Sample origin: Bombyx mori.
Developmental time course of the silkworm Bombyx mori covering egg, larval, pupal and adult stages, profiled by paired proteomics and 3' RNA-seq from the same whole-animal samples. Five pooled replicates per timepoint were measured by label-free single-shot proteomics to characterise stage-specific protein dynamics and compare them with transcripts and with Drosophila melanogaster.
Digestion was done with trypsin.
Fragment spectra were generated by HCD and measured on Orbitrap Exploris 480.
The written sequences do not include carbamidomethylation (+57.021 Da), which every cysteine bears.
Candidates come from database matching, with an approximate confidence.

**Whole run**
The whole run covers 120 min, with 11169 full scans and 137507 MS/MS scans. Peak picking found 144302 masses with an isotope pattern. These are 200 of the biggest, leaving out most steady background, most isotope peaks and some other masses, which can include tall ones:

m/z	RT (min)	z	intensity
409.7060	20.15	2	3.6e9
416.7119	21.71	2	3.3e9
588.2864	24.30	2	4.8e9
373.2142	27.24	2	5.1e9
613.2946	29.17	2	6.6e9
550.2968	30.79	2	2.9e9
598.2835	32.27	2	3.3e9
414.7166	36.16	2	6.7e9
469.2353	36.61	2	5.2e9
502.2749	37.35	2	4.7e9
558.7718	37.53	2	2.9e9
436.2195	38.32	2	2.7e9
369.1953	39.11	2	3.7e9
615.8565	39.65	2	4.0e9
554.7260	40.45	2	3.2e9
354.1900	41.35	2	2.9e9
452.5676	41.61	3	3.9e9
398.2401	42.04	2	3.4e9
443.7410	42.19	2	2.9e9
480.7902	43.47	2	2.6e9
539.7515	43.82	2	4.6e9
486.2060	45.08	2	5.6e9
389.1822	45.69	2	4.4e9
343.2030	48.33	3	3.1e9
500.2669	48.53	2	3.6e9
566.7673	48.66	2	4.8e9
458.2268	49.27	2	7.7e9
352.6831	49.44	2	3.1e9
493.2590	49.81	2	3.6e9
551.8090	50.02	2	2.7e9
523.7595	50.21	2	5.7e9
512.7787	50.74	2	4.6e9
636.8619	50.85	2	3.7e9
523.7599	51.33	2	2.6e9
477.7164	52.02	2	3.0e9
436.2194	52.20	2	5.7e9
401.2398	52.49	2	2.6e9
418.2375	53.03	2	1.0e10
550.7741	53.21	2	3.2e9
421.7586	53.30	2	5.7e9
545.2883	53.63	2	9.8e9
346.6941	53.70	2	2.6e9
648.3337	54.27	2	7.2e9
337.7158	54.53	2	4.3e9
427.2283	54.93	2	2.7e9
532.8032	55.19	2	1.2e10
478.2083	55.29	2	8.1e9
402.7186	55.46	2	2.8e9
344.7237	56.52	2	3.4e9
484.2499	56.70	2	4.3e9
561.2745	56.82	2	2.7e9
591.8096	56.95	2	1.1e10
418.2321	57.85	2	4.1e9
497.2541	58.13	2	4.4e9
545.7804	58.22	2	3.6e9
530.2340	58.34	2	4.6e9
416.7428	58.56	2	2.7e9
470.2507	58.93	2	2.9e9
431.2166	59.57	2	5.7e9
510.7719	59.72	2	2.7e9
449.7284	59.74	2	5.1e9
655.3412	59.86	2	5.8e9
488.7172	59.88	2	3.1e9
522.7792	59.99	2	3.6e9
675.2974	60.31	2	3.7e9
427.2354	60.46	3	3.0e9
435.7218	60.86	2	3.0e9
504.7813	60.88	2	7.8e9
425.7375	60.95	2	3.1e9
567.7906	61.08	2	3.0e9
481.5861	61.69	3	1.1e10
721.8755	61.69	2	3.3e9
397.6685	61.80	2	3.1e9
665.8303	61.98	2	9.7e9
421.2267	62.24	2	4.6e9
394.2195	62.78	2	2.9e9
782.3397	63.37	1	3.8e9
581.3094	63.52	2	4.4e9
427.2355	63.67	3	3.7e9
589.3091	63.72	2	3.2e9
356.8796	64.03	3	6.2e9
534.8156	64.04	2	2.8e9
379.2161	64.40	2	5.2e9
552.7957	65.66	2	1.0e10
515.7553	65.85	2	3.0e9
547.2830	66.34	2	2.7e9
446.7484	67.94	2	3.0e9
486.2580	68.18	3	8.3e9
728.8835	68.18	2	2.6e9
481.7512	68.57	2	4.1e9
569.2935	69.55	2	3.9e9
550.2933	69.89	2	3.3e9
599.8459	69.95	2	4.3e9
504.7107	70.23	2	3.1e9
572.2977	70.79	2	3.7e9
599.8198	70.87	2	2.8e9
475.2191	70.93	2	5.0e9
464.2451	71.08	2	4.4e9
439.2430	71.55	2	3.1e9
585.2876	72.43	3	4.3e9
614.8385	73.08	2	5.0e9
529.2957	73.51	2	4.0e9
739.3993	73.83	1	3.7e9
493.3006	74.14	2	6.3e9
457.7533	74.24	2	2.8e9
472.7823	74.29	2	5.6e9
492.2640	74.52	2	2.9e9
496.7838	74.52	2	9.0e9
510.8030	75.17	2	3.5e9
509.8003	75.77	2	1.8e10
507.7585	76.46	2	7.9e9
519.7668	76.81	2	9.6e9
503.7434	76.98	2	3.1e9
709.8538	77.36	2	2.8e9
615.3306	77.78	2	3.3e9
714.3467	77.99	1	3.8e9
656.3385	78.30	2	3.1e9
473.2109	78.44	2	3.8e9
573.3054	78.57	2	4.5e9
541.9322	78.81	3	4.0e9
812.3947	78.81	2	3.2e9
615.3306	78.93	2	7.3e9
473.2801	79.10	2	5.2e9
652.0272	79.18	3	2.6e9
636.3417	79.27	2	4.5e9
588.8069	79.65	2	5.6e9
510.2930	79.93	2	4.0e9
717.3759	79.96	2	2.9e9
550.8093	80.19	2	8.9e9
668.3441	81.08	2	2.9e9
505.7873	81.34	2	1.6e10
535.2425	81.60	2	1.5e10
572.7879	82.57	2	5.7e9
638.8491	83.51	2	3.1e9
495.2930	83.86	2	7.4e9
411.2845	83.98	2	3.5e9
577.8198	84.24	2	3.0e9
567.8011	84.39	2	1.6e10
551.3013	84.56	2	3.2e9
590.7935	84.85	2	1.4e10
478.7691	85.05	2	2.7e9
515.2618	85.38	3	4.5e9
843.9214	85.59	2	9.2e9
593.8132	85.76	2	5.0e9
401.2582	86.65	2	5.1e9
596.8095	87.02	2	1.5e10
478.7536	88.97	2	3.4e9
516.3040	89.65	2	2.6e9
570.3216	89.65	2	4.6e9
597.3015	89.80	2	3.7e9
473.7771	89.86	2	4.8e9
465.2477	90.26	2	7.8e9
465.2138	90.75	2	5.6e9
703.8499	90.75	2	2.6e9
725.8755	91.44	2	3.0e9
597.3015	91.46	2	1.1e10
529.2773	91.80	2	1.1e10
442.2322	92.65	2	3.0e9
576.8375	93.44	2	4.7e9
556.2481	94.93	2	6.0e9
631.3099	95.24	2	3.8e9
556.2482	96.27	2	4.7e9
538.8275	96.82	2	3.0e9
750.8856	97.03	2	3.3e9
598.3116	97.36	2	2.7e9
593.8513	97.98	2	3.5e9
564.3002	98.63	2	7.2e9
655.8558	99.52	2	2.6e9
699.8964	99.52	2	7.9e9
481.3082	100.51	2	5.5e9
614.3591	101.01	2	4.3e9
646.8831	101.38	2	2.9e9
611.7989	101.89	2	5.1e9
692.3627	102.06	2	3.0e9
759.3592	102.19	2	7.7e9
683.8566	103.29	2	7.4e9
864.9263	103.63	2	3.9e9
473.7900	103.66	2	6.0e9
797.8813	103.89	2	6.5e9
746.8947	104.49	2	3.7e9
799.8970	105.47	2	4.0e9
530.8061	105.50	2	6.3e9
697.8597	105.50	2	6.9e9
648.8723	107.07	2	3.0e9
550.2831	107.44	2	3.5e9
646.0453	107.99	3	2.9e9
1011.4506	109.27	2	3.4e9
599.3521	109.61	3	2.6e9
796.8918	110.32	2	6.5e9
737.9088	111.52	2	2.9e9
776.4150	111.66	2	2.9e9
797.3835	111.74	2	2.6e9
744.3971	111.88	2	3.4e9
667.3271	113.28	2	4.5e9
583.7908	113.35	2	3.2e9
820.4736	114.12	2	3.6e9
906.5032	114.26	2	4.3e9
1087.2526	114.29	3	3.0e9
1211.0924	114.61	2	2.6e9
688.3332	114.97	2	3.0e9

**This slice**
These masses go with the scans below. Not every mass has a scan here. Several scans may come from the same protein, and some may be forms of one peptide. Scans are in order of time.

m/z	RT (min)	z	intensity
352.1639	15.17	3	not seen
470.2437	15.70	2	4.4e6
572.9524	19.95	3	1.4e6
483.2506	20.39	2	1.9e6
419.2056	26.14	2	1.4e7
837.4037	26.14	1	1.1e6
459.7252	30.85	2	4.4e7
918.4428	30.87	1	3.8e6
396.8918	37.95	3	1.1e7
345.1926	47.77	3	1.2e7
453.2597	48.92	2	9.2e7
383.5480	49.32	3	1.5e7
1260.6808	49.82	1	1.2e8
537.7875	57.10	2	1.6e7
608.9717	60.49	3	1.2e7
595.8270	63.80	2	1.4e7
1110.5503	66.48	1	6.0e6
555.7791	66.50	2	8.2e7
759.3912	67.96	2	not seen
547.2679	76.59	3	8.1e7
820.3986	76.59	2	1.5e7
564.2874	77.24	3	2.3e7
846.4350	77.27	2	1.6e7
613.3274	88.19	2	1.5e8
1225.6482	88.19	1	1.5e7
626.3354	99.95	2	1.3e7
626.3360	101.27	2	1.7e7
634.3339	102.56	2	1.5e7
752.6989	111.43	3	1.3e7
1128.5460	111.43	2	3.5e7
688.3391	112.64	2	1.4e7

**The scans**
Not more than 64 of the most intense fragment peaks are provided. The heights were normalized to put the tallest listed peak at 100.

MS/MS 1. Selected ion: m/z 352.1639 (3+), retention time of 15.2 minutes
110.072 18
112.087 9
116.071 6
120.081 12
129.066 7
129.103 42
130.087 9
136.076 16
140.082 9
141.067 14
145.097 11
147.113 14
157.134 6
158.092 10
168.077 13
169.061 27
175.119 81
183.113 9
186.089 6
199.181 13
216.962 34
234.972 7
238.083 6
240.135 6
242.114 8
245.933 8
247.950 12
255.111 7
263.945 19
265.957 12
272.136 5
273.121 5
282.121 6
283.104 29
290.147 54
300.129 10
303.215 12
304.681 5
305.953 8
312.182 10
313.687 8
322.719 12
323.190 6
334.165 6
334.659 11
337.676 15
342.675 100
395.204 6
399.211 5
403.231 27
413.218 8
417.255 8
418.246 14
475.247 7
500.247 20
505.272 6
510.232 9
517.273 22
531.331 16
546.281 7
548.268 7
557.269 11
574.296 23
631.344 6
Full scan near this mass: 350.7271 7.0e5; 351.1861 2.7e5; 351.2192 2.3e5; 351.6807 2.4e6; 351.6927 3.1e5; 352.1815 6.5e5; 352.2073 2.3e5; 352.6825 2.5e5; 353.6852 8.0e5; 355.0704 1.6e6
Best hit: QEEYSDRK, very likely, 90%
Peak labels:
112.087 → immonium R-NH3
129.103 → y1-H2O
130.087 → y1-NH3
136.076 → immonium Y
147.113 → y1
303.215 → y2
418.246 → y3
505.272 → y4

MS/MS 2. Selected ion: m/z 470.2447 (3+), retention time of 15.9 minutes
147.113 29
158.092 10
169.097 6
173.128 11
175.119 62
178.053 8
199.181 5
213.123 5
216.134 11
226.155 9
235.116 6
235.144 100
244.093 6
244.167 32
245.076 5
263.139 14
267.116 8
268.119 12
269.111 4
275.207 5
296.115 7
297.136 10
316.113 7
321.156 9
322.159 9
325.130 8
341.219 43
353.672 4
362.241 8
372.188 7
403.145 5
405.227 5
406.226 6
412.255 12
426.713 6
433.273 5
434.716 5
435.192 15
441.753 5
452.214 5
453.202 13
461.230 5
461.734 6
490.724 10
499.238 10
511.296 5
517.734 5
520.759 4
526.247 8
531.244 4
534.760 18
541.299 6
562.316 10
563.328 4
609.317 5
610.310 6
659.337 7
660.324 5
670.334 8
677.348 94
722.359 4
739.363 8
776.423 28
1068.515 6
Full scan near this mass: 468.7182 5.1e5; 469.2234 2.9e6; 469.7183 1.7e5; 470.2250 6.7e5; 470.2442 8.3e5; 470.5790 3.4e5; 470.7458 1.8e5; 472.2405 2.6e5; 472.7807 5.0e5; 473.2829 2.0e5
Best hit: RKPENNEEAPPK, near certain, 99%
Peak labels:
147.113 → y1
226.155 → y2-H2O
244.167 → y2
341.219 → y3
412.255 → y4
434.716 → b7++
490.724 → b8-NH3++
499.238 → b8++
511.296 → b4
526.247 → b9-NH3++
534.760 → b9++
541.299 → y5
670.334 → y6
722.359 → b6-NH3
1068.515 → b9

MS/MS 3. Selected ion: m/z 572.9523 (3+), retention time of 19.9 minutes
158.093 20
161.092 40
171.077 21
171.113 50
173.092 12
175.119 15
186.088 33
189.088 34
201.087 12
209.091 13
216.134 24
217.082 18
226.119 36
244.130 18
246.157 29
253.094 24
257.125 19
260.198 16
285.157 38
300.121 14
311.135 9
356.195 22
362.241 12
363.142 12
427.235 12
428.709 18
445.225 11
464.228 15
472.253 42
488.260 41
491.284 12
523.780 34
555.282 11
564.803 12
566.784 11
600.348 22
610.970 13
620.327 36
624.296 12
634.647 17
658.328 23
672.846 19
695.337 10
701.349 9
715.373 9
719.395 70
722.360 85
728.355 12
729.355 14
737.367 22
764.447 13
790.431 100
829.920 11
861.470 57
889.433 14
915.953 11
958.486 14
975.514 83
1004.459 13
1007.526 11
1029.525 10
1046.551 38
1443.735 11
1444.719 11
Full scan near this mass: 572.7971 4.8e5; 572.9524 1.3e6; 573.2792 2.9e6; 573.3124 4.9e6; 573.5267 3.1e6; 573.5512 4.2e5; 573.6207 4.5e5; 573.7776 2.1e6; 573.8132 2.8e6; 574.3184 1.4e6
Best hit: DKEGQQQQEKEELK, toss-up, 60%; none of these, toss-up, 40%
Peak labels:
216.134 → a2
226.119 → b2-H2O
244.130 → b2
260.198 → y2
672.846 → y11++
728.355 → y12-H2O++
737.367 → y12++
Looks chimeric with: VANAAVEESKK, 2+, precursor 573.31. Ions: b2 171.113, b3 285.157, b4 356.195, y3 362.241, y4 491.284, y5 620.327, y6 719.395, y7 790.431, y8 861.470, y9 975.514, y10 1046.551

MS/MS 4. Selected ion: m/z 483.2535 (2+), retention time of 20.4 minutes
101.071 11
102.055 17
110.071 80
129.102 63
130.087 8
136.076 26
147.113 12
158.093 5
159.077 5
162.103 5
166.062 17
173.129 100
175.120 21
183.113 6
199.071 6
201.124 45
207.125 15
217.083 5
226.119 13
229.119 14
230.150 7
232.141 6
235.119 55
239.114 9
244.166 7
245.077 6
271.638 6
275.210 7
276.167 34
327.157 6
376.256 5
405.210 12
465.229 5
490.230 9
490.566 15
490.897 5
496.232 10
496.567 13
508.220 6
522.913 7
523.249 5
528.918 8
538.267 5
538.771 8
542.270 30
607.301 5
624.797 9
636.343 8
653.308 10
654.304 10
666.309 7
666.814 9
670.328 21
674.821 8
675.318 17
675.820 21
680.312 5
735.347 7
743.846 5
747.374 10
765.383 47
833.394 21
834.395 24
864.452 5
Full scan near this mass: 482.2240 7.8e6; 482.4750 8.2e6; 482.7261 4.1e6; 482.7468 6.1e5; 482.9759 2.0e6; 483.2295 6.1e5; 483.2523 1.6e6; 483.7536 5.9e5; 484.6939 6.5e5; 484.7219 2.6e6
Best hit: TVEEMTKK, near certain, 99%
Peak labels:
102.055 → immonium E
129.102 → y1-H2O
130.087 → y1-NH3
147.113 → y1
173.129 → a2
183.113 → b2-H2O
201.124 → b2
275.210 → y2
376.256 → y3
636.343 → y5
747.374 → y6-H2O
765.383 → y6
864.452 → y7
Looks chimeric with: VEDPHTGDNKYQHETR, 4+, precursor 482.22. Ions: y1 175.120, b2 229.119, y2 276.167, y3 405.210, y4 542.270, y5 670.328, y6 833.394

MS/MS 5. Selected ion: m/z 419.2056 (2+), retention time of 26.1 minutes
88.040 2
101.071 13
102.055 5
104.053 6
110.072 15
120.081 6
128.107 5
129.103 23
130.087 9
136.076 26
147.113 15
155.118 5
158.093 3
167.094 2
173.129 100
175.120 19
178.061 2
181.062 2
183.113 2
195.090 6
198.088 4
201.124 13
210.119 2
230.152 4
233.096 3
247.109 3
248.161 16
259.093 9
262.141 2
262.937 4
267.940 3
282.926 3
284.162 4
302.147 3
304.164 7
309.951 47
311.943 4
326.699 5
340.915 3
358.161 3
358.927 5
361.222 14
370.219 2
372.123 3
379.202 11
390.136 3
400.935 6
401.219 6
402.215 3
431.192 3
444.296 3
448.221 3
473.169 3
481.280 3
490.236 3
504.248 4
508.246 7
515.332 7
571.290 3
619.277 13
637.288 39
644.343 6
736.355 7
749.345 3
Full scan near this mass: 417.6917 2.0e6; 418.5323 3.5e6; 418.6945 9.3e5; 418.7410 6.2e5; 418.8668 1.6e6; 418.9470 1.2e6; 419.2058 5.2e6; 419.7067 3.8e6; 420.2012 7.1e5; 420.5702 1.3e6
Compared with scan 4, this peptide measures about 128.10 Da lighter. The peaks in common include that scan's b2 and y1. Shifted by that mass: scan 4's y3 to 248.161 (y2 here), y5 to 508.246 (y4 here), y6 to 637.288 (y5 here), y7 to 736.355 (y6 here).
Best hit: TVEEMTK, near certain, 99%
Peak labels:
102.055 → immonium E
104.053 → immonium M
129.103 → y1-H2O
130.087 → y1-NH3
147.113 → y1
173.129 → a2
183.113 → b2-H2O
201.124 → b2
230.152 → y2-H2O
233.096 → int(MT)
248.161 → y2
259.093 → int(EE)
358.161 → int(VEE)
372.123 → int(EEM-H2O)
379.202 → y3
390.136 → int(EEM)
490.236 → y4-H2O
508.246 → y4
619.277 → y5-H2O
637.288 → y5
736.355 → y6

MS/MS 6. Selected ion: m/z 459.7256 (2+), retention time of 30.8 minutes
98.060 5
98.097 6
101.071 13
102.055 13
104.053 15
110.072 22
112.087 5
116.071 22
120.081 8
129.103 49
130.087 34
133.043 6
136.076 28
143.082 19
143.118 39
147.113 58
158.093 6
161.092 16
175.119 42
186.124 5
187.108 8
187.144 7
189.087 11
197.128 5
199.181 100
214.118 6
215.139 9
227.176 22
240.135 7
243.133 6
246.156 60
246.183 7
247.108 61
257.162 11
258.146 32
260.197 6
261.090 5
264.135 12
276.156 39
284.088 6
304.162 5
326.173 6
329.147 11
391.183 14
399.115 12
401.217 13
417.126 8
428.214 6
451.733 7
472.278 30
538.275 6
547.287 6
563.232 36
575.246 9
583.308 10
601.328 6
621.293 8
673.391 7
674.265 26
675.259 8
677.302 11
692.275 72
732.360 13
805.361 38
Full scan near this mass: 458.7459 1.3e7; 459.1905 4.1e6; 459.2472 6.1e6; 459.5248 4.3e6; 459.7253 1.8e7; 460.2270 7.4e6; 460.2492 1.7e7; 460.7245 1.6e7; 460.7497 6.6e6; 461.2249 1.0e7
Best hit: LLEGDDEK, very likely, 95%
Peak labels:
102.055 → immonium E
129.103 → y1-H2O
130.087 → y1-NH3
147.113 → y1
199.181 → a2
227.176 → b2
258.146 → y2-H2O
276.156 → y2
391.183 → y3
417.126 → int(EGDD)
563.232 → y5
674.265 → y6-H2O
692.275 → y6
805.361 → y7

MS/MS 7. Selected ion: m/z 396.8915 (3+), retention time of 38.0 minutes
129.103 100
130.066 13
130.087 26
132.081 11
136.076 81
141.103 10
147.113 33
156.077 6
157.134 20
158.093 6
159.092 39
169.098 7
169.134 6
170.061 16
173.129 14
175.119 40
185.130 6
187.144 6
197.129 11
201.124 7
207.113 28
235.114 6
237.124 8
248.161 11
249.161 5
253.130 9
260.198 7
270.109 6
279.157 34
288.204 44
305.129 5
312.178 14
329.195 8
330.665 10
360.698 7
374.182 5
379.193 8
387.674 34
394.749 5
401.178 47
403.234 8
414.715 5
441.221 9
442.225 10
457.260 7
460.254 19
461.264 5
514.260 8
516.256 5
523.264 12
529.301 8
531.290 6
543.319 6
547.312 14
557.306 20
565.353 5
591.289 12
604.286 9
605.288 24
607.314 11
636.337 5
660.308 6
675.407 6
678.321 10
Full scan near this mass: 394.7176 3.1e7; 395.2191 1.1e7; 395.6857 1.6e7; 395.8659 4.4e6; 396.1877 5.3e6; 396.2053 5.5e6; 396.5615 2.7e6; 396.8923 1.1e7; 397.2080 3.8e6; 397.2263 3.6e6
Best hit: REDLKDALTK, near certain, 99%
Peak labels:
129.103 → y1-H2O
130.087 → y1-NH3
147.113 → y1
248.161 → y2
379.193 → b6++
394.749 → y7++
401.178 → b3
414.715 → b7++
514.260 → b4
529.301 → y5-H2O
547.312 → y5
675.407 → y6

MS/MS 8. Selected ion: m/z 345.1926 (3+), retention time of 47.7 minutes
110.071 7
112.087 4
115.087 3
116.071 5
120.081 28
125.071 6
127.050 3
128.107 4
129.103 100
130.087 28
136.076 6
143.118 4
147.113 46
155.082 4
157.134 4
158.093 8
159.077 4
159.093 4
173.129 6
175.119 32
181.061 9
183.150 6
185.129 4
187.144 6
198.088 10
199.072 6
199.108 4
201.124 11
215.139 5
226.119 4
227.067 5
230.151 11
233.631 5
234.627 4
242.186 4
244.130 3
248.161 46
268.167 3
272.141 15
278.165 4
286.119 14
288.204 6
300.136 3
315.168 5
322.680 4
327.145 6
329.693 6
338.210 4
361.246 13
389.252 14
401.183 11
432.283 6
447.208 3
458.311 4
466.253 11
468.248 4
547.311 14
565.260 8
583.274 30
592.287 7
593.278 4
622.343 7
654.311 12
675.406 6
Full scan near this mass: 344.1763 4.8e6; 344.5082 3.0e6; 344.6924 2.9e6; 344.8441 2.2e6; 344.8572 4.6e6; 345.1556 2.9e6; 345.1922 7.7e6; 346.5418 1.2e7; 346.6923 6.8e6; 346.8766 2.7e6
Best hit: EDLKDALTK with an M+1 precursor, near certain, 99%
Peak labels:
116.071 → y2-NH3++
129.103 → y1-H2O
130.087 → y1-NH3
147.113 → y1
227.067 → b2-H2O
230.151 → y2-H2O
234.627 → b4-H2O++
248.161 → y2
315.168 → int(KDA)
329.693 → y6-NH3++
338.210 → y6++
361.246 → y3
432.283 → y4
468.248 → b4-H2O
547.311 → y5
583.274 → b5-H2O
654.311 → b6-H2O
675.406 → y6

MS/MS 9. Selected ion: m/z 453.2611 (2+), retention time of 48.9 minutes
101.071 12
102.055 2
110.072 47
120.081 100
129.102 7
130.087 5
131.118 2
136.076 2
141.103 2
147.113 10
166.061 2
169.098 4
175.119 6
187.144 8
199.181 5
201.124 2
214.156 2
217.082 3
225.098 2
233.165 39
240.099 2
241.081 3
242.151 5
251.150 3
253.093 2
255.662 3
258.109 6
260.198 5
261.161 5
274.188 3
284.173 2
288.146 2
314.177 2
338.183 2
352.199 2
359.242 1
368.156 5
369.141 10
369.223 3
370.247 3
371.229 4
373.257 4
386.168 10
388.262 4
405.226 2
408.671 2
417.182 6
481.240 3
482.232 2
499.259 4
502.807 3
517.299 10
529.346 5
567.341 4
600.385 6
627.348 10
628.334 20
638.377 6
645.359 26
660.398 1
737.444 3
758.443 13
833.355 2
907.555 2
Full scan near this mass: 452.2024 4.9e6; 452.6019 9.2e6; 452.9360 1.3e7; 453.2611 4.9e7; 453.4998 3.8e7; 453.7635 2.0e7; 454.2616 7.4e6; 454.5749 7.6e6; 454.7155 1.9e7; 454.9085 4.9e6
Best hit: FLQEQIK, likely, 70%; FIQEQLK, long shot, 30%
The sequence fits with Ile and with Leu.
Peak labels for the leading candidate:
101.071 → immonium Q
102.055 → immonium E
120.081 → immonium F
129.102 → y1-H2O
130.087 → y1-NH3
147.113 → y1
214.156 → int(LQ-CO)
233.165 → a2
240.099 → int(QE-H2O)
242.151 → int(LQ)
258.109 → int(QE)
260.198 → y2
261.161 → b2
314.177 → y5-H2O++
368.156 → int(QEQ-H2O)
370.247 → y3-H2O
371.229 → y3-NH3
386.168 → int(QEQ)
517.299 → y4
627.348 → y5-H2O
628.334 → y5-NH3
645.359 → y5
758.443 → y6

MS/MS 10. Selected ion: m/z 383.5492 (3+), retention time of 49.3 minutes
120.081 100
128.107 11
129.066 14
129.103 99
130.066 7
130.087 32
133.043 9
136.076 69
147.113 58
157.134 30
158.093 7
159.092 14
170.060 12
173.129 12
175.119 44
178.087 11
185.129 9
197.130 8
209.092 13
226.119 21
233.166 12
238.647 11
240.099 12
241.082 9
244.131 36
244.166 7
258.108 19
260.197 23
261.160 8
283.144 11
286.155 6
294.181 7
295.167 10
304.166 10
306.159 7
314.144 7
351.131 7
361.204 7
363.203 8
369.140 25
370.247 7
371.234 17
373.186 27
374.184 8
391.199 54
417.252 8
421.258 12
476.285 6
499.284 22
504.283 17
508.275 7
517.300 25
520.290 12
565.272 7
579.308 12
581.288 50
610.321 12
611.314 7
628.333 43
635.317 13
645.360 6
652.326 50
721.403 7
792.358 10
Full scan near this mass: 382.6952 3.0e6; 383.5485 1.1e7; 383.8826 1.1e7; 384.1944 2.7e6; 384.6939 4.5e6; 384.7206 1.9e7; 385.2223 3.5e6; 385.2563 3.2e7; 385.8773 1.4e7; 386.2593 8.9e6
Best hit: DKFLQEQIK, near certain, 99%
Peak labels:
120.081 → immonium F
129.103 → y1-H2O
130.087 → y1-NH3
147.113 → y1
226.119 → b2-H2O
244.131 → b2
260.197 → y2
363.203 → a3
370.247 → y3-H2O
371.234 → y3-NH3
373.186 → b3-H2O
391.199 → b3
476.285 → a4
499.284 → y4-H2O
504.283 → b4
517.300 → y4
628.333 → y5-NH3
645.360 → y5

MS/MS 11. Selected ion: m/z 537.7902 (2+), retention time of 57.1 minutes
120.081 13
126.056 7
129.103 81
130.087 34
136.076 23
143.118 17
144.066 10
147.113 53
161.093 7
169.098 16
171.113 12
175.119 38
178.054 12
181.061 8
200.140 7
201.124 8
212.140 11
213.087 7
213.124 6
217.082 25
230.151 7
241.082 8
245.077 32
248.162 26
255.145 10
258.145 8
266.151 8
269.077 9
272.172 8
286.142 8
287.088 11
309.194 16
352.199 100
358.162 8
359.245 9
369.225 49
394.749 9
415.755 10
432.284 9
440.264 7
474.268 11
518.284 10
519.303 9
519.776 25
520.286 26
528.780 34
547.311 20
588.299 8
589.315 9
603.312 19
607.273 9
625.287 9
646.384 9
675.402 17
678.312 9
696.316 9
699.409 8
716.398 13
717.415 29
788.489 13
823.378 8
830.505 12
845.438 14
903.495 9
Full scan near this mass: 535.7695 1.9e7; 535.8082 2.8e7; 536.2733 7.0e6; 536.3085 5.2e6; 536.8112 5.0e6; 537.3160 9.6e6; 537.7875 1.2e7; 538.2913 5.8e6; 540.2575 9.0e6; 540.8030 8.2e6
Compared with scan 7, this peptide measures about 114.09 Da lighter. The peaks in common include that scan's y1, y2, y5, y6 and y7++. Moved by the same mass: scan 7's b3 to 287.088 (b2 here).
Best hit: (+42.01)-EDLKDALTK, very likely, 90%
Peak labels:
129.103 → y1-H2O
130.087 → y1-NH3
144.066 → a1
147.113 → y1
230.151 → y2-H2O
248.162 → y2
269.077 → b2-H2O
287.088 → b2
394.749 → y7++
432.284 → y4
528.780 → precursor-H2O++
547.311 → y5
625.287 → b5-H2O
675.402 → y6
696.316 → b6-H2O
788.489 → y7

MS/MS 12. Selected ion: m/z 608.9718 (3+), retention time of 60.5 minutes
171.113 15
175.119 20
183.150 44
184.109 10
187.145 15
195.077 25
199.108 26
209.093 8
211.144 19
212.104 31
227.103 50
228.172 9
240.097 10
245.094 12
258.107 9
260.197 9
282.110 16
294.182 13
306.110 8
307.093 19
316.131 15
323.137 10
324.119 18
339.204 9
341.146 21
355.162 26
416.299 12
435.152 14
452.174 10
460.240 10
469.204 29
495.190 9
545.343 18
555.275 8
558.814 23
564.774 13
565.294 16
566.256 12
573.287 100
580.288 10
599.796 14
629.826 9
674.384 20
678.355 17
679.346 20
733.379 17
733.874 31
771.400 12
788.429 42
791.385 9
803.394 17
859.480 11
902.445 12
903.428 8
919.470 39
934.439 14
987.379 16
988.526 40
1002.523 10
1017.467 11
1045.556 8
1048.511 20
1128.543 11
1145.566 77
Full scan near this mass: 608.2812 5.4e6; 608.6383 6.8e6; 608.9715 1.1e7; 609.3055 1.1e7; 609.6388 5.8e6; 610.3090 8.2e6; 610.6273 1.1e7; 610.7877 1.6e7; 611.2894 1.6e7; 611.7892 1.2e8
Best hit: NPEQPLPEMNEELRK with an M+1 precursor, near certain, 99%
Peak labels:
183.150 → int(PL-CO)
184.109 → a2
195.077 → b2-NH3
199.108 → int(PE-CO)
209.093 → int(PE-H2O)
211.144 → int(PL)
212.104 → b2
227.103 → int(PE)
323.137 → b3-H2O
324.119 → b3-NH3
339.204 → int(QPL)
341.146 → b3
355.162 → int(PEQ)
416.299 → y3
452.174 → b4-NH3
460.240 → y7++
469.204 → b4
545.343 → y4
564.774 → y9-NH3++
566.256 → b5
573.287 → y9++
629.826 → y10++
674.384 → y5
678.355 → y11++
679.346 → b6
733.379 → y12-H2O++
733.874 → y12-NH3++
771.400 → y6-NH3
788.429 → y6
902.445 → y7-NH3
919.470 → y7
1048.511 → y8
1128.543 → y9-NH3
1145.566 → y9

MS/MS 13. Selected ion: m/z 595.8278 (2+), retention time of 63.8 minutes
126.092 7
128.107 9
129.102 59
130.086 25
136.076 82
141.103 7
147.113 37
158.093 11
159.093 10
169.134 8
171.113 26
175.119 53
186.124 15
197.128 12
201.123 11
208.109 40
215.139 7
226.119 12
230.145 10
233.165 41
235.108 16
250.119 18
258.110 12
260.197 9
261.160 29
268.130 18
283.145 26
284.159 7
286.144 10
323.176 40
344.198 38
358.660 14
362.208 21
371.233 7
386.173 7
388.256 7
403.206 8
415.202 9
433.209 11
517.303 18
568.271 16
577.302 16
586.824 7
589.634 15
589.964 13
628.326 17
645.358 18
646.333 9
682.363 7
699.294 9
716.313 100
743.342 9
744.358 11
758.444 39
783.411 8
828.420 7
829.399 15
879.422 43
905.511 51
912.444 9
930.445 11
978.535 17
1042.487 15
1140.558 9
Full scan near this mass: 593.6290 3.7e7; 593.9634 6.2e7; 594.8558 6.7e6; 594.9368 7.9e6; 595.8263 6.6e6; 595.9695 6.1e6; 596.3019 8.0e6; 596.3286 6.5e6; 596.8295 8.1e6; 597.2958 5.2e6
Compared with scan 10, the neutral mass is about 42.02 Da heavier. Shared peaks include scan 10's y1, y2, y4 and y5. Shifted by that mass: that scan's b2 to 286.144, b3 to 433.209.
Best hit: (+42.01)-DKFLQEQIK, likely, 75%; DK(+42.01)FLQEQIK, long shot, 10%; none of these, long shot, 15%
These differ only in where the modification sits.
Peak labels for the leading candidate:
129.102 → y1-H2O
130.086 → y1-NH3
147.113 → y1
260.197 → y2
268.130 → b2-H2O
286.144 → b2
371.233 → y3-NH3
388.256 → y3
415.202 → b3-H2O
433.209 → b3
517.303 → y4
586.824 → precursor-H2O++
628.326 → y5-NH3
645.358 → y5
758.444 → y6
905.511 → y7

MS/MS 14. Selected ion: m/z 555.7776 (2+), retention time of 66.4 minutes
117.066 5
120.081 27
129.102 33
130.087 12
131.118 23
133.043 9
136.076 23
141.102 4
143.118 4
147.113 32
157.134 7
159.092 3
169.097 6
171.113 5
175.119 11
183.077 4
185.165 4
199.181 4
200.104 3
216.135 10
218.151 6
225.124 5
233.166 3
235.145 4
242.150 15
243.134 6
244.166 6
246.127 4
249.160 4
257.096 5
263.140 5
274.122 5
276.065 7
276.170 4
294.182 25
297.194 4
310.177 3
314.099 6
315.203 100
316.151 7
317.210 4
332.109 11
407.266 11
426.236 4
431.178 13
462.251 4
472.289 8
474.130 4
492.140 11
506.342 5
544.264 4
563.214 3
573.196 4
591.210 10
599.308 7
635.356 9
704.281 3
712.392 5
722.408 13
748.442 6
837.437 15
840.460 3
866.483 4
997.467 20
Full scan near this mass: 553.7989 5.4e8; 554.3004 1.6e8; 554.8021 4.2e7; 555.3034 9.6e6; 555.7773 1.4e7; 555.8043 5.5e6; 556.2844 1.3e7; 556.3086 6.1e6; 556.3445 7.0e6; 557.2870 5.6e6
Best hit: ICDSEVIFK, near certain, 99%
Peak labels:
120.081 → immonium F
129.102 → y1-H2O
130.087 → y1-NH3
133.043 → immonium C(cam)
147.113 → y1
246.127 → a2
274.122 → b2
276.170 → y2-H2O
294.182 → y2
314.099 → int(DSE-H2O)
316.151 → int(SEV)
332.109 → int(DSE)
407.266 → y3
431.178 → int(DSEV)
492.140 → int(CDSE)
722.408 → y6
837.437 → y7
997.467 → y8

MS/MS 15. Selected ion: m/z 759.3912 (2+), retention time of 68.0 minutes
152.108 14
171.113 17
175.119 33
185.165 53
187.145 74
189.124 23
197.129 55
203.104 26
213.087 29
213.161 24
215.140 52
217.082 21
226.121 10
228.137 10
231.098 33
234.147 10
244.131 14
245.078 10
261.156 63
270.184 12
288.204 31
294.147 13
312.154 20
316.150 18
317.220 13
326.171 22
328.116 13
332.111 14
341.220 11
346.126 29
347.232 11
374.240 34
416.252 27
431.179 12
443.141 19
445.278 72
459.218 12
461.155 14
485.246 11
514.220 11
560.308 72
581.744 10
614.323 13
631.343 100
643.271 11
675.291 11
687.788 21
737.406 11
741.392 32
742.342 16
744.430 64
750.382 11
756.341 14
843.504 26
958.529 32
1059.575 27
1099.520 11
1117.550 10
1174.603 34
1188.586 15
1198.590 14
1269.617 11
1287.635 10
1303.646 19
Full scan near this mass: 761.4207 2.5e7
Best hit: LTEDTDVIAN(+0.98)ALNK, near certain, 99%
Peak labels:
185.165 → int(VI-CO)
187.145 → a2
197.129 → b2-H2O
203.104 → int(TE-CO)
213.087 → int(TE-H2O)
213.161 → int(VI)
215.140 → b2
217.082 → int(DT)
228.137 → int(LN)
231.098 → int(TE)
244.131 → y2-NH3
245.078 → int(ED)
261.156 → y2
316.150 → int(TDV)
326.171 → b3-H2O
328.116 → int(TED-H2O)
332.111 → int(DTD)
346.126 → int(TED)
374.240 → y3
431.179 → int(DTDV)
445.278 → y4
459.218 → b4
461.155 → int(EDTD)
560.308 → y5
614.323 → y6-NH3
631.343 → y6
675.291 → b6
744.430 → y7
750.382 → precursor-H2O++
756.341 → b7-H2O
843.504 → y8
958.529 → y9
1059.575 → y10
1174.603 → y11
1303.646 → y12

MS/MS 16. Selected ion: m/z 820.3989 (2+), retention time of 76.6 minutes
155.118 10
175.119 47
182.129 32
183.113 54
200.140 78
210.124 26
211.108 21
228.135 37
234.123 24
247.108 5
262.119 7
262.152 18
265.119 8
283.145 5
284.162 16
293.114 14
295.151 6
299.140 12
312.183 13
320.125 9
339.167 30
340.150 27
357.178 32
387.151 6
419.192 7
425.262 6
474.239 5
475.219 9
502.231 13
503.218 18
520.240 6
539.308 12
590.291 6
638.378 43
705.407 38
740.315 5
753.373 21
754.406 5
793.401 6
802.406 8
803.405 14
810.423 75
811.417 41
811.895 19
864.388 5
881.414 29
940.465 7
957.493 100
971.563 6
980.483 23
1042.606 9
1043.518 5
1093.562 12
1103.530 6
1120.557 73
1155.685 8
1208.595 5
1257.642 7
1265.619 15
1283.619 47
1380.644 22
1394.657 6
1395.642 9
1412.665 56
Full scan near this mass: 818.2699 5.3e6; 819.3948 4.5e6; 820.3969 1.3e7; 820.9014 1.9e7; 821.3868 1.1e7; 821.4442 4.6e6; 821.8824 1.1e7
Best hit: QVEYYFGDVNLHR, near certain, 99%
Peak labels:
175.119 → y1
200.140 → a2
210.124 → b2-H2O
211.108 → b2-NH3
228.135 → b2
265.119 → int(EY-CO)
293.114 → int(EY)
295.151 → y2-NH3
320.125 → int(FGD)
339.167 → b3-H2O
340.150 → b3-NH3
357.178 → b3
419.192 → int(FGDV)
425.262 → y3
502.231 → b4-H2O
503.218 → b4-NH3
520.240 → b4
539.308 → y4
638.378 → y5
793.401 → y7-NH3
810.423 → y7
940.465 → y8-NH3
957.493 → y8
1103.530 → y9-NH3
1120.557 → y9
1265.619 → y10-H2O
1283.619 → y10
1394.657 → y11-H2O
1395.642 → y11-NH3
1412.665 → y11

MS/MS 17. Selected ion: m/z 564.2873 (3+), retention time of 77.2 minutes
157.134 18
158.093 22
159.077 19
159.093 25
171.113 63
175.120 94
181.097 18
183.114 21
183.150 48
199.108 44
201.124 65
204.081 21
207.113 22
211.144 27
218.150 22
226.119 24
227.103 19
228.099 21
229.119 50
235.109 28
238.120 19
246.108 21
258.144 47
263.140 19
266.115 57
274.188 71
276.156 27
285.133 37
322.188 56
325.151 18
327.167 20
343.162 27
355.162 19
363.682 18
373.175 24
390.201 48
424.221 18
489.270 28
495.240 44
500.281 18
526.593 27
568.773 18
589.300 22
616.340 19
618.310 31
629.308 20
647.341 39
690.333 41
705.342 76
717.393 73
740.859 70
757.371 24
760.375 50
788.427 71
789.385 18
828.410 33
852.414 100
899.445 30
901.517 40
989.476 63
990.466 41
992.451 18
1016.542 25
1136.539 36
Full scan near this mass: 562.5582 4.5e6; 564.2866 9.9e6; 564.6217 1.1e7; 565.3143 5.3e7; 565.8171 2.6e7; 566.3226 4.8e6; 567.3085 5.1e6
Best hit: LPTGSVFHFSEVNEK, near certain, 99%
Peak labels:
183.150 → a2
211.144 → b2
228.099 → int(TGS-H2O)
246.108 → int(TGS)
258.144 → y2-H2O
276.156 → y2
325.151 → int(EVN-H2O)
343.162 → int(EVN)
373.175 → y3-NH3
390.201 → y3
489.270 → y4
495.240 → y8++
526.593 → y14+++
568.773 → y9++
589.300 → int(PTGSVF)
618.310 → y5
690.333 → y12++
705.342 → y6
740.859 → y13++
789.385 → y14++
852.414 → y7
989.476 → y8
1136.539 → y9

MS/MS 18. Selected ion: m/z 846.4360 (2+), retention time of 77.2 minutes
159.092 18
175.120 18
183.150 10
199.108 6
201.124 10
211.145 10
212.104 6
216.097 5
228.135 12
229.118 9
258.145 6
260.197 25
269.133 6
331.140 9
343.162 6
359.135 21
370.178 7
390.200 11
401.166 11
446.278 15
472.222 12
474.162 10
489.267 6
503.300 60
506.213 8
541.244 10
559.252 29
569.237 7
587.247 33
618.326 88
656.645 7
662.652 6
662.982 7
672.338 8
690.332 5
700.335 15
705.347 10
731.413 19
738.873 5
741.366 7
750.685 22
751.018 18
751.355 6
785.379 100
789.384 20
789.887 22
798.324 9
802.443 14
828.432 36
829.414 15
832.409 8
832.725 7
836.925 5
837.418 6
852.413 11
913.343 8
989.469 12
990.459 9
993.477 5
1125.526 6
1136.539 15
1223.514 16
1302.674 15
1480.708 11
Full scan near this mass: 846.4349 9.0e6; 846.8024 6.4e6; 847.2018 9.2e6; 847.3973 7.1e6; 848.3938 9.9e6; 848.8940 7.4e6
Best hit: LPTGSVFHFSEVNEK with an M+1 precursor, very likely, 90%
Peak labels:
183.150 → a2
211.145 → b2
258.145 → y2-H2O
390.200 → y3
489.267 → y4
690.332 → y12++
705.347 → y6
789.384 → y14++
789.887 → y14++ isotope
836.925 → precursor-H2O++
837.418 → precursor-NH3++
852.413 → y7
989.469 → y8
1136.539 → y9
1480.708 → y13

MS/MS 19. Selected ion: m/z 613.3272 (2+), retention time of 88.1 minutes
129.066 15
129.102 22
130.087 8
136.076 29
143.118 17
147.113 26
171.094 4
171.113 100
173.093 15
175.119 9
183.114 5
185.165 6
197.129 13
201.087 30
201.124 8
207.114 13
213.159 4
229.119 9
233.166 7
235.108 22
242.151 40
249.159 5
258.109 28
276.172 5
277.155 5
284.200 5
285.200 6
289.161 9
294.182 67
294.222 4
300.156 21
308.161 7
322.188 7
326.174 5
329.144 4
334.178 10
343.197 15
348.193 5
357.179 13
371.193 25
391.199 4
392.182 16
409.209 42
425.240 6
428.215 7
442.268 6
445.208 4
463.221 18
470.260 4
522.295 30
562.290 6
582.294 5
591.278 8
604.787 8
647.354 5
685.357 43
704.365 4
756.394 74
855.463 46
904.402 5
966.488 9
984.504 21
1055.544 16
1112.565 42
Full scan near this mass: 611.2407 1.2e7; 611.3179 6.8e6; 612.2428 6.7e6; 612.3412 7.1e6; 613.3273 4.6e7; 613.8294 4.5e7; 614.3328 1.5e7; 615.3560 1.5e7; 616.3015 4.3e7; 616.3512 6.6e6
Best hit: LGAEVAYIDFK, near certain, 99%
Peak labels:
129.066 → int(GA)
129.102 → y1-H2O
130.087 → y1-NH3
136.076 → immonium Y
143.118 → a2
147.113 → y1
171.113 → b2
173.093 → int(AE-CO)
201.087 → int(AE)
201.124 → int(EV-CO)
207.114 → int(AY-CO)
229.119 → int(EV)
235.108 → int(AY)
242.151 → b3
258.109 → int(GAE)
276.172 → y2-H2O
277.155 → y2-NH3
294.182 → y2
300.156 → int(AEV)
334.178 → y5-H2O++
343.197 → a4
348.193 → int(AYI)
357.179 → int(GAEV)
371.193 → b4
391.199 → y3-H2O
392.182 → y3-NH3
409.209 → y3
442.268 → a5
463.221 → int(EVAY)
470.260 → b5
522.295 → y4
685.357 → y5
704.365 → b7
756.394 → y6
855.463 → y7
966.488 → y8-H2O
984.504 → y8
1055.544 → y9
1112.565 → y10

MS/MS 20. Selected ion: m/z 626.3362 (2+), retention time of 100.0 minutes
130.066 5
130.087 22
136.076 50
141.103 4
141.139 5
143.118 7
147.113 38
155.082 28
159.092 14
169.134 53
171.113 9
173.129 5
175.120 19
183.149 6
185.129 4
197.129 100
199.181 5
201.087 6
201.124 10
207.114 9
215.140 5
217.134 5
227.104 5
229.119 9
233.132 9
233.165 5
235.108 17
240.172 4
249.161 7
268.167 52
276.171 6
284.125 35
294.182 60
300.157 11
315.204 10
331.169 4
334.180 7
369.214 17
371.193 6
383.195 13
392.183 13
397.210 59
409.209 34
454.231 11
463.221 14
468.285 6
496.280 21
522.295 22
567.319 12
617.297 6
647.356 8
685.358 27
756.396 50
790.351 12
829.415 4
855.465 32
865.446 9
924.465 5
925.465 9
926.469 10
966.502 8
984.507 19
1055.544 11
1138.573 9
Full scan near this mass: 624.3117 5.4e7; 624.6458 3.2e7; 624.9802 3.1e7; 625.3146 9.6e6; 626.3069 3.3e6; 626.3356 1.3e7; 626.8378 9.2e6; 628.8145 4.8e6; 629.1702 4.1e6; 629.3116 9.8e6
Against scan 19, this peptide measures about 26.02 Da heavier. The peaks in common include that scan's y2, y3, y4, y5, y6, y7, y8 and y9. Moved by the same mass: scan 19's b2 to 197.129, b3 to 268.167, b4 to 397.210, b5 to 496.280.
Best hit: (+26.02)-LGAEVAYIDFK, very likely, 90%
Peak labels:
130.087 → y1-NH3
136.076 → immonium Y
143.118 → int(VA-CO)
147.113 → y1
169.134 → a2
171.113 → int(VA)
197.129 → b2
201.087 → int(AE)
201.124 → int(EV-CO)
207.114 → int(AY-CO)
229.119 → int(EV)
235.108 → int(AY)
240.172 → a3
268.167 → b3
276.171 → y2-H2O
294.182 → y2
300.157 → int(AEV)
334.180 → y5-H2O++
369.214 → a4
371.193 → int(AEVA)
392.183 → y3-NH3
397.210 → b4
409.209 → y3
463.221 → int(EVAY)
468.285 → a5
496.280 → b5
522.295 → y4
567.319 → b6
685.358 → y5
756.396 → y6
855.465 → y7
966.502 → y8-H2O
984.507 → y8
1055.544 → y9

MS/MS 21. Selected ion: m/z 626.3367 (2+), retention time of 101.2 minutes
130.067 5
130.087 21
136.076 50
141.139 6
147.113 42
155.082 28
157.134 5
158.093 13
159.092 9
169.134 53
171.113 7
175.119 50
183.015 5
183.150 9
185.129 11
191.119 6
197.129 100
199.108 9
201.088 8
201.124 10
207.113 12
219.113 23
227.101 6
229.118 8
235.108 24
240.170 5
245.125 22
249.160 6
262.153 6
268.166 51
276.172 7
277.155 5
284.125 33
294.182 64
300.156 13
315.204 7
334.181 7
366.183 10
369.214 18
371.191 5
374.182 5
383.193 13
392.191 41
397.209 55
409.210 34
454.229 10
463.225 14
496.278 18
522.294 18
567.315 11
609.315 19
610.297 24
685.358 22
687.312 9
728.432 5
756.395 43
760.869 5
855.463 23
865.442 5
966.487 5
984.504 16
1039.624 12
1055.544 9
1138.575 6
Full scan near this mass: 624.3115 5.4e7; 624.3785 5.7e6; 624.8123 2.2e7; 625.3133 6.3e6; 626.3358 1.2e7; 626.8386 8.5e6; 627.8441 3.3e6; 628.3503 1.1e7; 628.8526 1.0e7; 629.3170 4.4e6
The same precursor as scan 20. The peaks in common include scan 20's y2, y3, y4, y5, y6, y7, y8 and y9.
Best hit: (+26.02)-LGAEVAYIDFK, very likely, 90%
Peak labels:
130.087 → y1-NH3
136.076 → immonium Y
147.113 → y1
169.134 → a2
171.113 → int(VA)
197.129 → b2
201.088 → int(AE)
201.124 → int(EV-CO)
207.113 → int(AY-CO)
229.118 → int(EV)
235.108 → int(AY)
240.170 → a3
268.166 → b3
276.172 → y2-H2O
277.155 → y2-NH3
294.182 → y2
300.156 → int(AEV)
334.181 → y5-H2O++
369.214 → a4
371.191 → int(AEVA)
397.209 → b4
409.210 → y3
496.278 → b5
522.294 → y4
567.315 → b6
685.358 → y5
756.395 → y6
855.463 → y7
966.487 → y8-H2O
984.504 → y8
1055.544 → y9

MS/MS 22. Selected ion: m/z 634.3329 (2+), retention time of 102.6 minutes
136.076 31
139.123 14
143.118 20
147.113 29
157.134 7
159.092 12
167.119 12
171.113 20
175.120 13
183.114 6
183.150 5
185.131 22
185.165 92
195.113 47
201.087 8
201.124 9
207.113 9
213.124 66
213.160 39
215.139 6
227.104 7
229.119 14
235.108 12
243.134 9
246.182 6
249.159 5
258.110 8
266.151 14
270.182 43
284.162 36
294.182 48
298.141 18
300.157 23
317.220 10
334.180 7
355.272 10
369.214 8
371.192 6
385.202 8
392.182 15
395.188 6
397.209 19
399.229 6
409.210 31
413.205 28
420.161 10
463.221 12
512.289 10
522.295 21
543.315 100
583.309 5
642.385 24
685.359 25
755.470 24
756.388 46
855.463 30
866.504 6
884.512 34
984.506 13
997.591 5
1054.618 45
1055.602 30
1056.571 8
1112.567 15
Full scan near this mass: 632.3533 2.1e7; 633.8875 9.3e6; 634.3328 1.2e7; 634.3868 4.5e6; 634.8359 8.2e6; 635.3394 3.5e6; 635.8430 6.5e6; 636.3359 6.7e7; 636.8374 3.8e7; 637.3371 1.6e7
Relative to scan 19, this peptide measures about 42.01 Da heavier. The peaks in common include that scan's y1, y2, y3, y4, y5, y7, y8 and y10. Moved by the same mass: scan 19's b2 to 213.124, b3 to 284.162, b4 to 413.205.
Best hit: (+42.01)-LGAEVAYIDFK, very likely, 85%; none of these, long shot, 15%
Peak labels:
136.076 → immonium Y
143.118 → int(VA-CO)
147.113 → y1
171.113 → int(VA)
185.131 → a2
195.113 → b2-H2O
201.087 → int(AE)
201.124 → int(EV-CO)
207.113 → int(AY-CO)
213.124 → b2
229.119 → int(EV)
235.108 → int(AY)
258.110 → int(GAE)
266.151 → b3-H2O
284.162 → b3
294.182 → y2
300.157 → int(AEV)
334.180 → y5-H2O++
371.192 → int(AEVA)
392.182 → y3-NH3
409.210 → y3
413.205 → b4
463.221 → int(EVAY)
522.295 → y4
583.309 → b6
685.359 → y5
855.463 → y7
984.506 → y8
1112.567 → y10

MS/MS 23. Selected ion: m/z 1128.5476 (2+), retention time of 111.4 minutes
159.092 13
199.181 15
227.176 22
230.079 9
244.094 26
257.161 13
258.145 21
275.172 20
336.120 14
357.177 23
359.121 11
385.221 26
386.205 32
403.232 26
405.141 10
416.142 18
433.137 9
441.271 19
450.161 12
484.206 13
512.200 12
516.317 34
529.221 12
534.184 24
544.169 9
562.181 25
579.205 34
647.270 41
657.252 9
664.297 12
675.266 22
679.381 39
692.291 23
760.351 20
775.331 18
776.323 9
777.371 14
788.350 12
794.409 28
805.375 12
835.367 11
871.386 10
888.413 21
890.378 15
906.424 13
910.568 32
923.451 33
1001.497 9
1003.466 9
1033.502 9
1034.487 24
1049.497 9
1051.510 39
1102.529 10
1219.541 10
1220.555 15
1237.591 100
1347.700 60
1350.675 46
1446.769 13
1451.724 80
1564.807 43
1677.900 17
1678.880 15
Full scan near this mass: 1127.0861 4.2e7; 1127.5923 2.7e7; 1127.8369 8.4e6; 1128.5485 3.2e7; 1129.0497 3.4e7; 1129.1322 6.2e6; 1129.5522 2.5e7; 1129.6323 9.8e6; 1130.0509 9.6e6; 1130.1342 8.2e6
Best hit: YGDNELLTLWQEDYLQQK, near certain, 99%
Peak labels:
159.092 → immonium W
230.079 → int(DN)
244.094 → int(NE)
257.161 → y2-H2O
258.145 → y2-NH3
275.172 → y2
336.120 → b3
357.177 → int(NEL)
359.121 → int(DNE)
385.221 → y3-H2O
386.205 → y3-NH3
403.232 → y3
416.142 → int(GDNE)
433.137 → b4-NH3
450.161 → b4
516.317 → y4
562.181 → b5-NH3
579.205 → b5
664.297 → a6
675.266 → b6-NH3
679.381 → y5
692.291 → b6
788.350 → b7-NH3
794.409 → y6
805.375 → b7
888.413 → b8-H2O
906.424 → b8
923.451 → y7
1001.497 → b9-H2O
1033.502 → y8-H2O
1034.487 → y8-NH3
1051.510 → y8
1220.555 → y9-NH3
1237.591 → y9
1350.675 → y10
1451.724 → y11
1564.807 → y12
1677.900 → y13
Looks chimeric with: ILVDIEKVPYEQAWDLVVK, 2+, precursor 1129.13. Ions: b2 227.176, b4 441.271, b8 910.568, y11 1347.700, y12 1446.769

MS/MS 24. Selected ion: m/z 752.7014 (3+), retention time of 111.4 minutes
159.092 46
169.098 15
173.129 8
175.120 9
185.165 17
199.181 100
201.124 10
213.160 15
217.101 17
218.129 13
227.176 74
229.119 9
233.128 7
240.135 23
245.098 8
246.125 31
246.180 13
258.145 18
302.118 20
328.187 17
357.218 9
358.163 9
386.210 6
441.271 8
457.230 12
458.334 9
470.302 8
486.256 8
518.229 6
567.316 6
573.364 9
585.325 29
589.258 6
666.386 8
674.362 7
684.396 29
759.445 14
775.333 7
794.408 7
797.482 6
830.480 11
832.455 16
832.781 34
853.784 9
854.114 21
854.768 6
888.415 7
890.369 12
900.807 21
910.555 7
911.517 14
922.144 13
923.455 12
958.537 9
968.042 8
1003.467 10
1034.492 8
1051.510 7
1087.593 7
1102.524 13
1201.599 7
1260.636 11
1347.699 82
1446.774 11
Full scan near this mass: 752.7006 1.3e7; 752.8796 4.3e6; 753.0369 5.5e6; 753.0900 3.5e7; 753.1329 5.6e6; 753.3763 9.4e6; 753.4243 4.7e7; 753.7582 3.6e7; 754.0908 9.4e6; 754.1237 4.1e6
Same neutral mass as scan 23, in a different charge state and at about the same time. Recurring here: scan 23's y6, y7 and y8.
Best hit: YGDNELLTLWQEDYLQQK, toss-up, 60%; none of these, toss-up, 40%
Peak labels:
159.092 → immonium W
258.145 → y2-NH3
386.210 → y3-NH3
794.408 → y6
888.415 → b8-H2O
923.455 → y7
1034.492 → y8-NH3
1051.510 → y8
Looks chimeric with: ILVDIEKVPYEQAWDLVVK, 3+, precursor 753.09. Ions: b2 227.176, y2 246.180, b4 441.271, y4 458.334, y5 573.364, y6 759.445, y7 830.480, b8 910.555, y8 958.537, y11 1347.699

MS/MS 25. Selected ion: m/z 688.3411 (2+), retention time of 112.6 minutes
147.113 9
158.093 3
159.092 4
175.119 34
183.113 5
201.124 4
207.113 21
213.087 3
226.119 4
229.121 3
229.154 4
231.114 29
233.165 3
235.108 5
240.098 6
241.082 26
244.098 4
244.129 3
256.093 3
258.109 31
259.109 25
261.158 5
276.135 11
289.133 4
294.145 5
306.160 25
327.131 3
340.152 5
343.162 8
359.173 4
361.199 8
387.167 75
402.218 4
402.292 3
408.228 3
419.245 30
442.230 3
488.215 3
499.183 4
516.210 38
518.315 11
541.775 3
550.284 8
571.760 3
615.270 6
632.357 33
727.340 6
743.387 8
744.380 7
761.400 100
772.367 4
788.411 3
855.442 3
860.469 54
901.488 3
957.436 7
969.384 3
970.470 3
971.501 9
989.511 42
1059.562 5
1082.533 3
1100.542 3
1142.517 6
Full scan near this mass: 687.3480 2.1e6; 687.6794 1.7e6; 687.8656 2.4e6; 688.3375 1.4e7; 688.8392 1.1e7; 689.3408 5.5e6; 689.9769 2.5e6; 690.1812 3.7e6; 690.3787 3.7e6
Best hit: (-17.03)-QFQEVENVIMR, near certain, 99%
Peak labels:
158.093 → y1-NH3
175.119 → y1
201.124 → int(EV-CO)
229.121 → int(EV)
231.114 → a2
240.098 → int(QE-H2O)
258.109 → int(QE)
259.109 → b2
276.135 → int(FQ)
289.133 → y2-NH3
306.160 → y2
343.162 → int(VEN)
359.173 → a3
387.167 → b3
402.218 → y3-NH3
419.245 → y3
442.230 → int(VENV)
488.215 → a4
499.183 → b4-NH3
516.210 → b4
518.315 → y4
550.284 → y9-H2O++
632.357 → y5
743.387 → y6-H2O
744.380 → y6-NH3
761.400 → y6
860.469 → y7
957.436 → b8
971.501 → y8-H2O
989.511 → y8
1100.542 → y9-NH3

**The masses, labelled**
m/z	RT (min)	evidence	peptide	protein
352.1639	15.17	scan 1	QEEYSDRK	La protein homolog (A0A8R1WIK7)
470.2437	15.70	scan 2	RKPENNEEAPPK	La protein homolog (A0A8R1WIK7)
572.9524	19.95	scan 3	DKEGQQQQEKEELK (uncertain)	La protein homolog (A0A8R1WIK7), if the peptide is right
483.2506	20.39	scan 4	TVEEMTKK	La protein homolog (A0A8R1WIK7)
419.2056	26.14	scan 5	TVEEMTK	La protein homolog (A0A8R1WIK7)
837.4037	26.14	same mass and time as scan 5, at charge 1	TVEEMTK	La protein homolog (A0A8R1WIK7)
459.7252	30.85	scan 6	LLEGDDEK	La protein homolog (A0A8R1WIK7)
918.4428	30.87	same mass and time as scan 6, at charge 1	LLEGDDEK	La protein homolog (A0A8R1WIK7)
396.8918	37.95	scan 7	REDLKDALTK	La protein homolog (A0A8R1WIK7)
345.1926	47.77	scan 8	EDLKDALTK with an M+1 precursor	La protein homolog (A0A8R1WIK7)
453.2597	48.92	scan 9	FLQEQIK (I or L uncertain)	La protein homolog (A0A8R1WIK7)
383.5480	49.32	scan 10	DKFLQEQIK	La protein homolog (A0A8R1WIK7)
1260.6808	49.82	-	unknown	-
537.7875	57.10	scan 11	(+42.01)-EDLKDALTK	La protein homolog (A0A8R1WIK7)
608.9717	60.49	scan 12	NPEQPLPEMNEELRK with an M+1 precursor	La protein homolog (A0A8R1WIK7)
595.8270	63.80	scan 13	(+42.01)-DKFLQEQIK (site uncertain)	La protein homolog (A0A8R1WIK7)
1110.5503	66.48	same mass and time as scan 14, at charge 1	ICDSEVIFK	La protein homolog (A0A8R1WIK7)
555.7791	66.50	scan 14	ICDSEVIFK	La protein homolog (A0A8R1WIK7)
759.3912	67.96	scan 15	LTEDTDVIAN(+0.98)ALNK	La protein homolog (A0A8R1WIK7)
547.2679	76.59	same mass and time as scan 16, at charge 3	QVEYYFGDVNLHR	La protein homolog (A0A8R1WIK7)
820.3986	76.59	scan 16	QVEYYFGDVNLHR	La protein homolog (A0A8R1WIK7)
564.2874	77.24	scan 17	LPTGSVFHFSEVNEK	La protein homolog (A0A8R1WIK7)
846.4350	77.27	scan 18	LPTGSVFHFSEVNEK with an M+1 precursor	La protein homolog (A0A8R1WIK7)
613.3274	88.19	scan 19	LGAEVAYIDFK	La protein homolog (A0A8R1WIK7)
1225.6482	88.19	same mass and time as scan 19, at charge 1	LGAEVAYIDFK	La protein homolog (A0A8R1WIK7)
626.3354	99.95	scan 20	(+26.02)-LGAEVAYIDFK	La protein homolog (A0A8R1WIK7)
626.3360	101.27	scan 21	(+26.02)-LGAEVAYIDFK	La protein homolog (A0A8R1WIK7)
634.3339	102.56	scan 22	(+42.01)-LGAEVAYIDFK	La protein homolog (A0A8R1WIK7)
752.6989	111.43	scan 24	YGDNELLTLWQEDYLQQK (uncertain)	La protein homolog (A0A8R1WIK7), if the peptide is right
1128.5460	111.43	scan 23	YGDNELLTLWQEDYLQQK	La protein homolog (A0A8R1WIK7)
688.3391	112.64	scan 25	(-17.03)-QFQEVENVIMR	La protein homolog (A0A8R1WIK7)

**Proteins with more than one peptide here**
- Scans 1, 2, 4, 5, 6, 7, 8, 9, 10, 11, 12, 13, 14, 15, 16, 17, 18, 19, 20, 21, 22, 23 and 25: 17 peptides of La protein homolog (A0A8R1WIK7). These scans cover residues 36-57, 77-90, 108-122, 149-159, 196-221, 244-258, 261-281, 311-327, 333-340 and 364-375 of its 380 residues. Scans 3 and 24 may belong here too.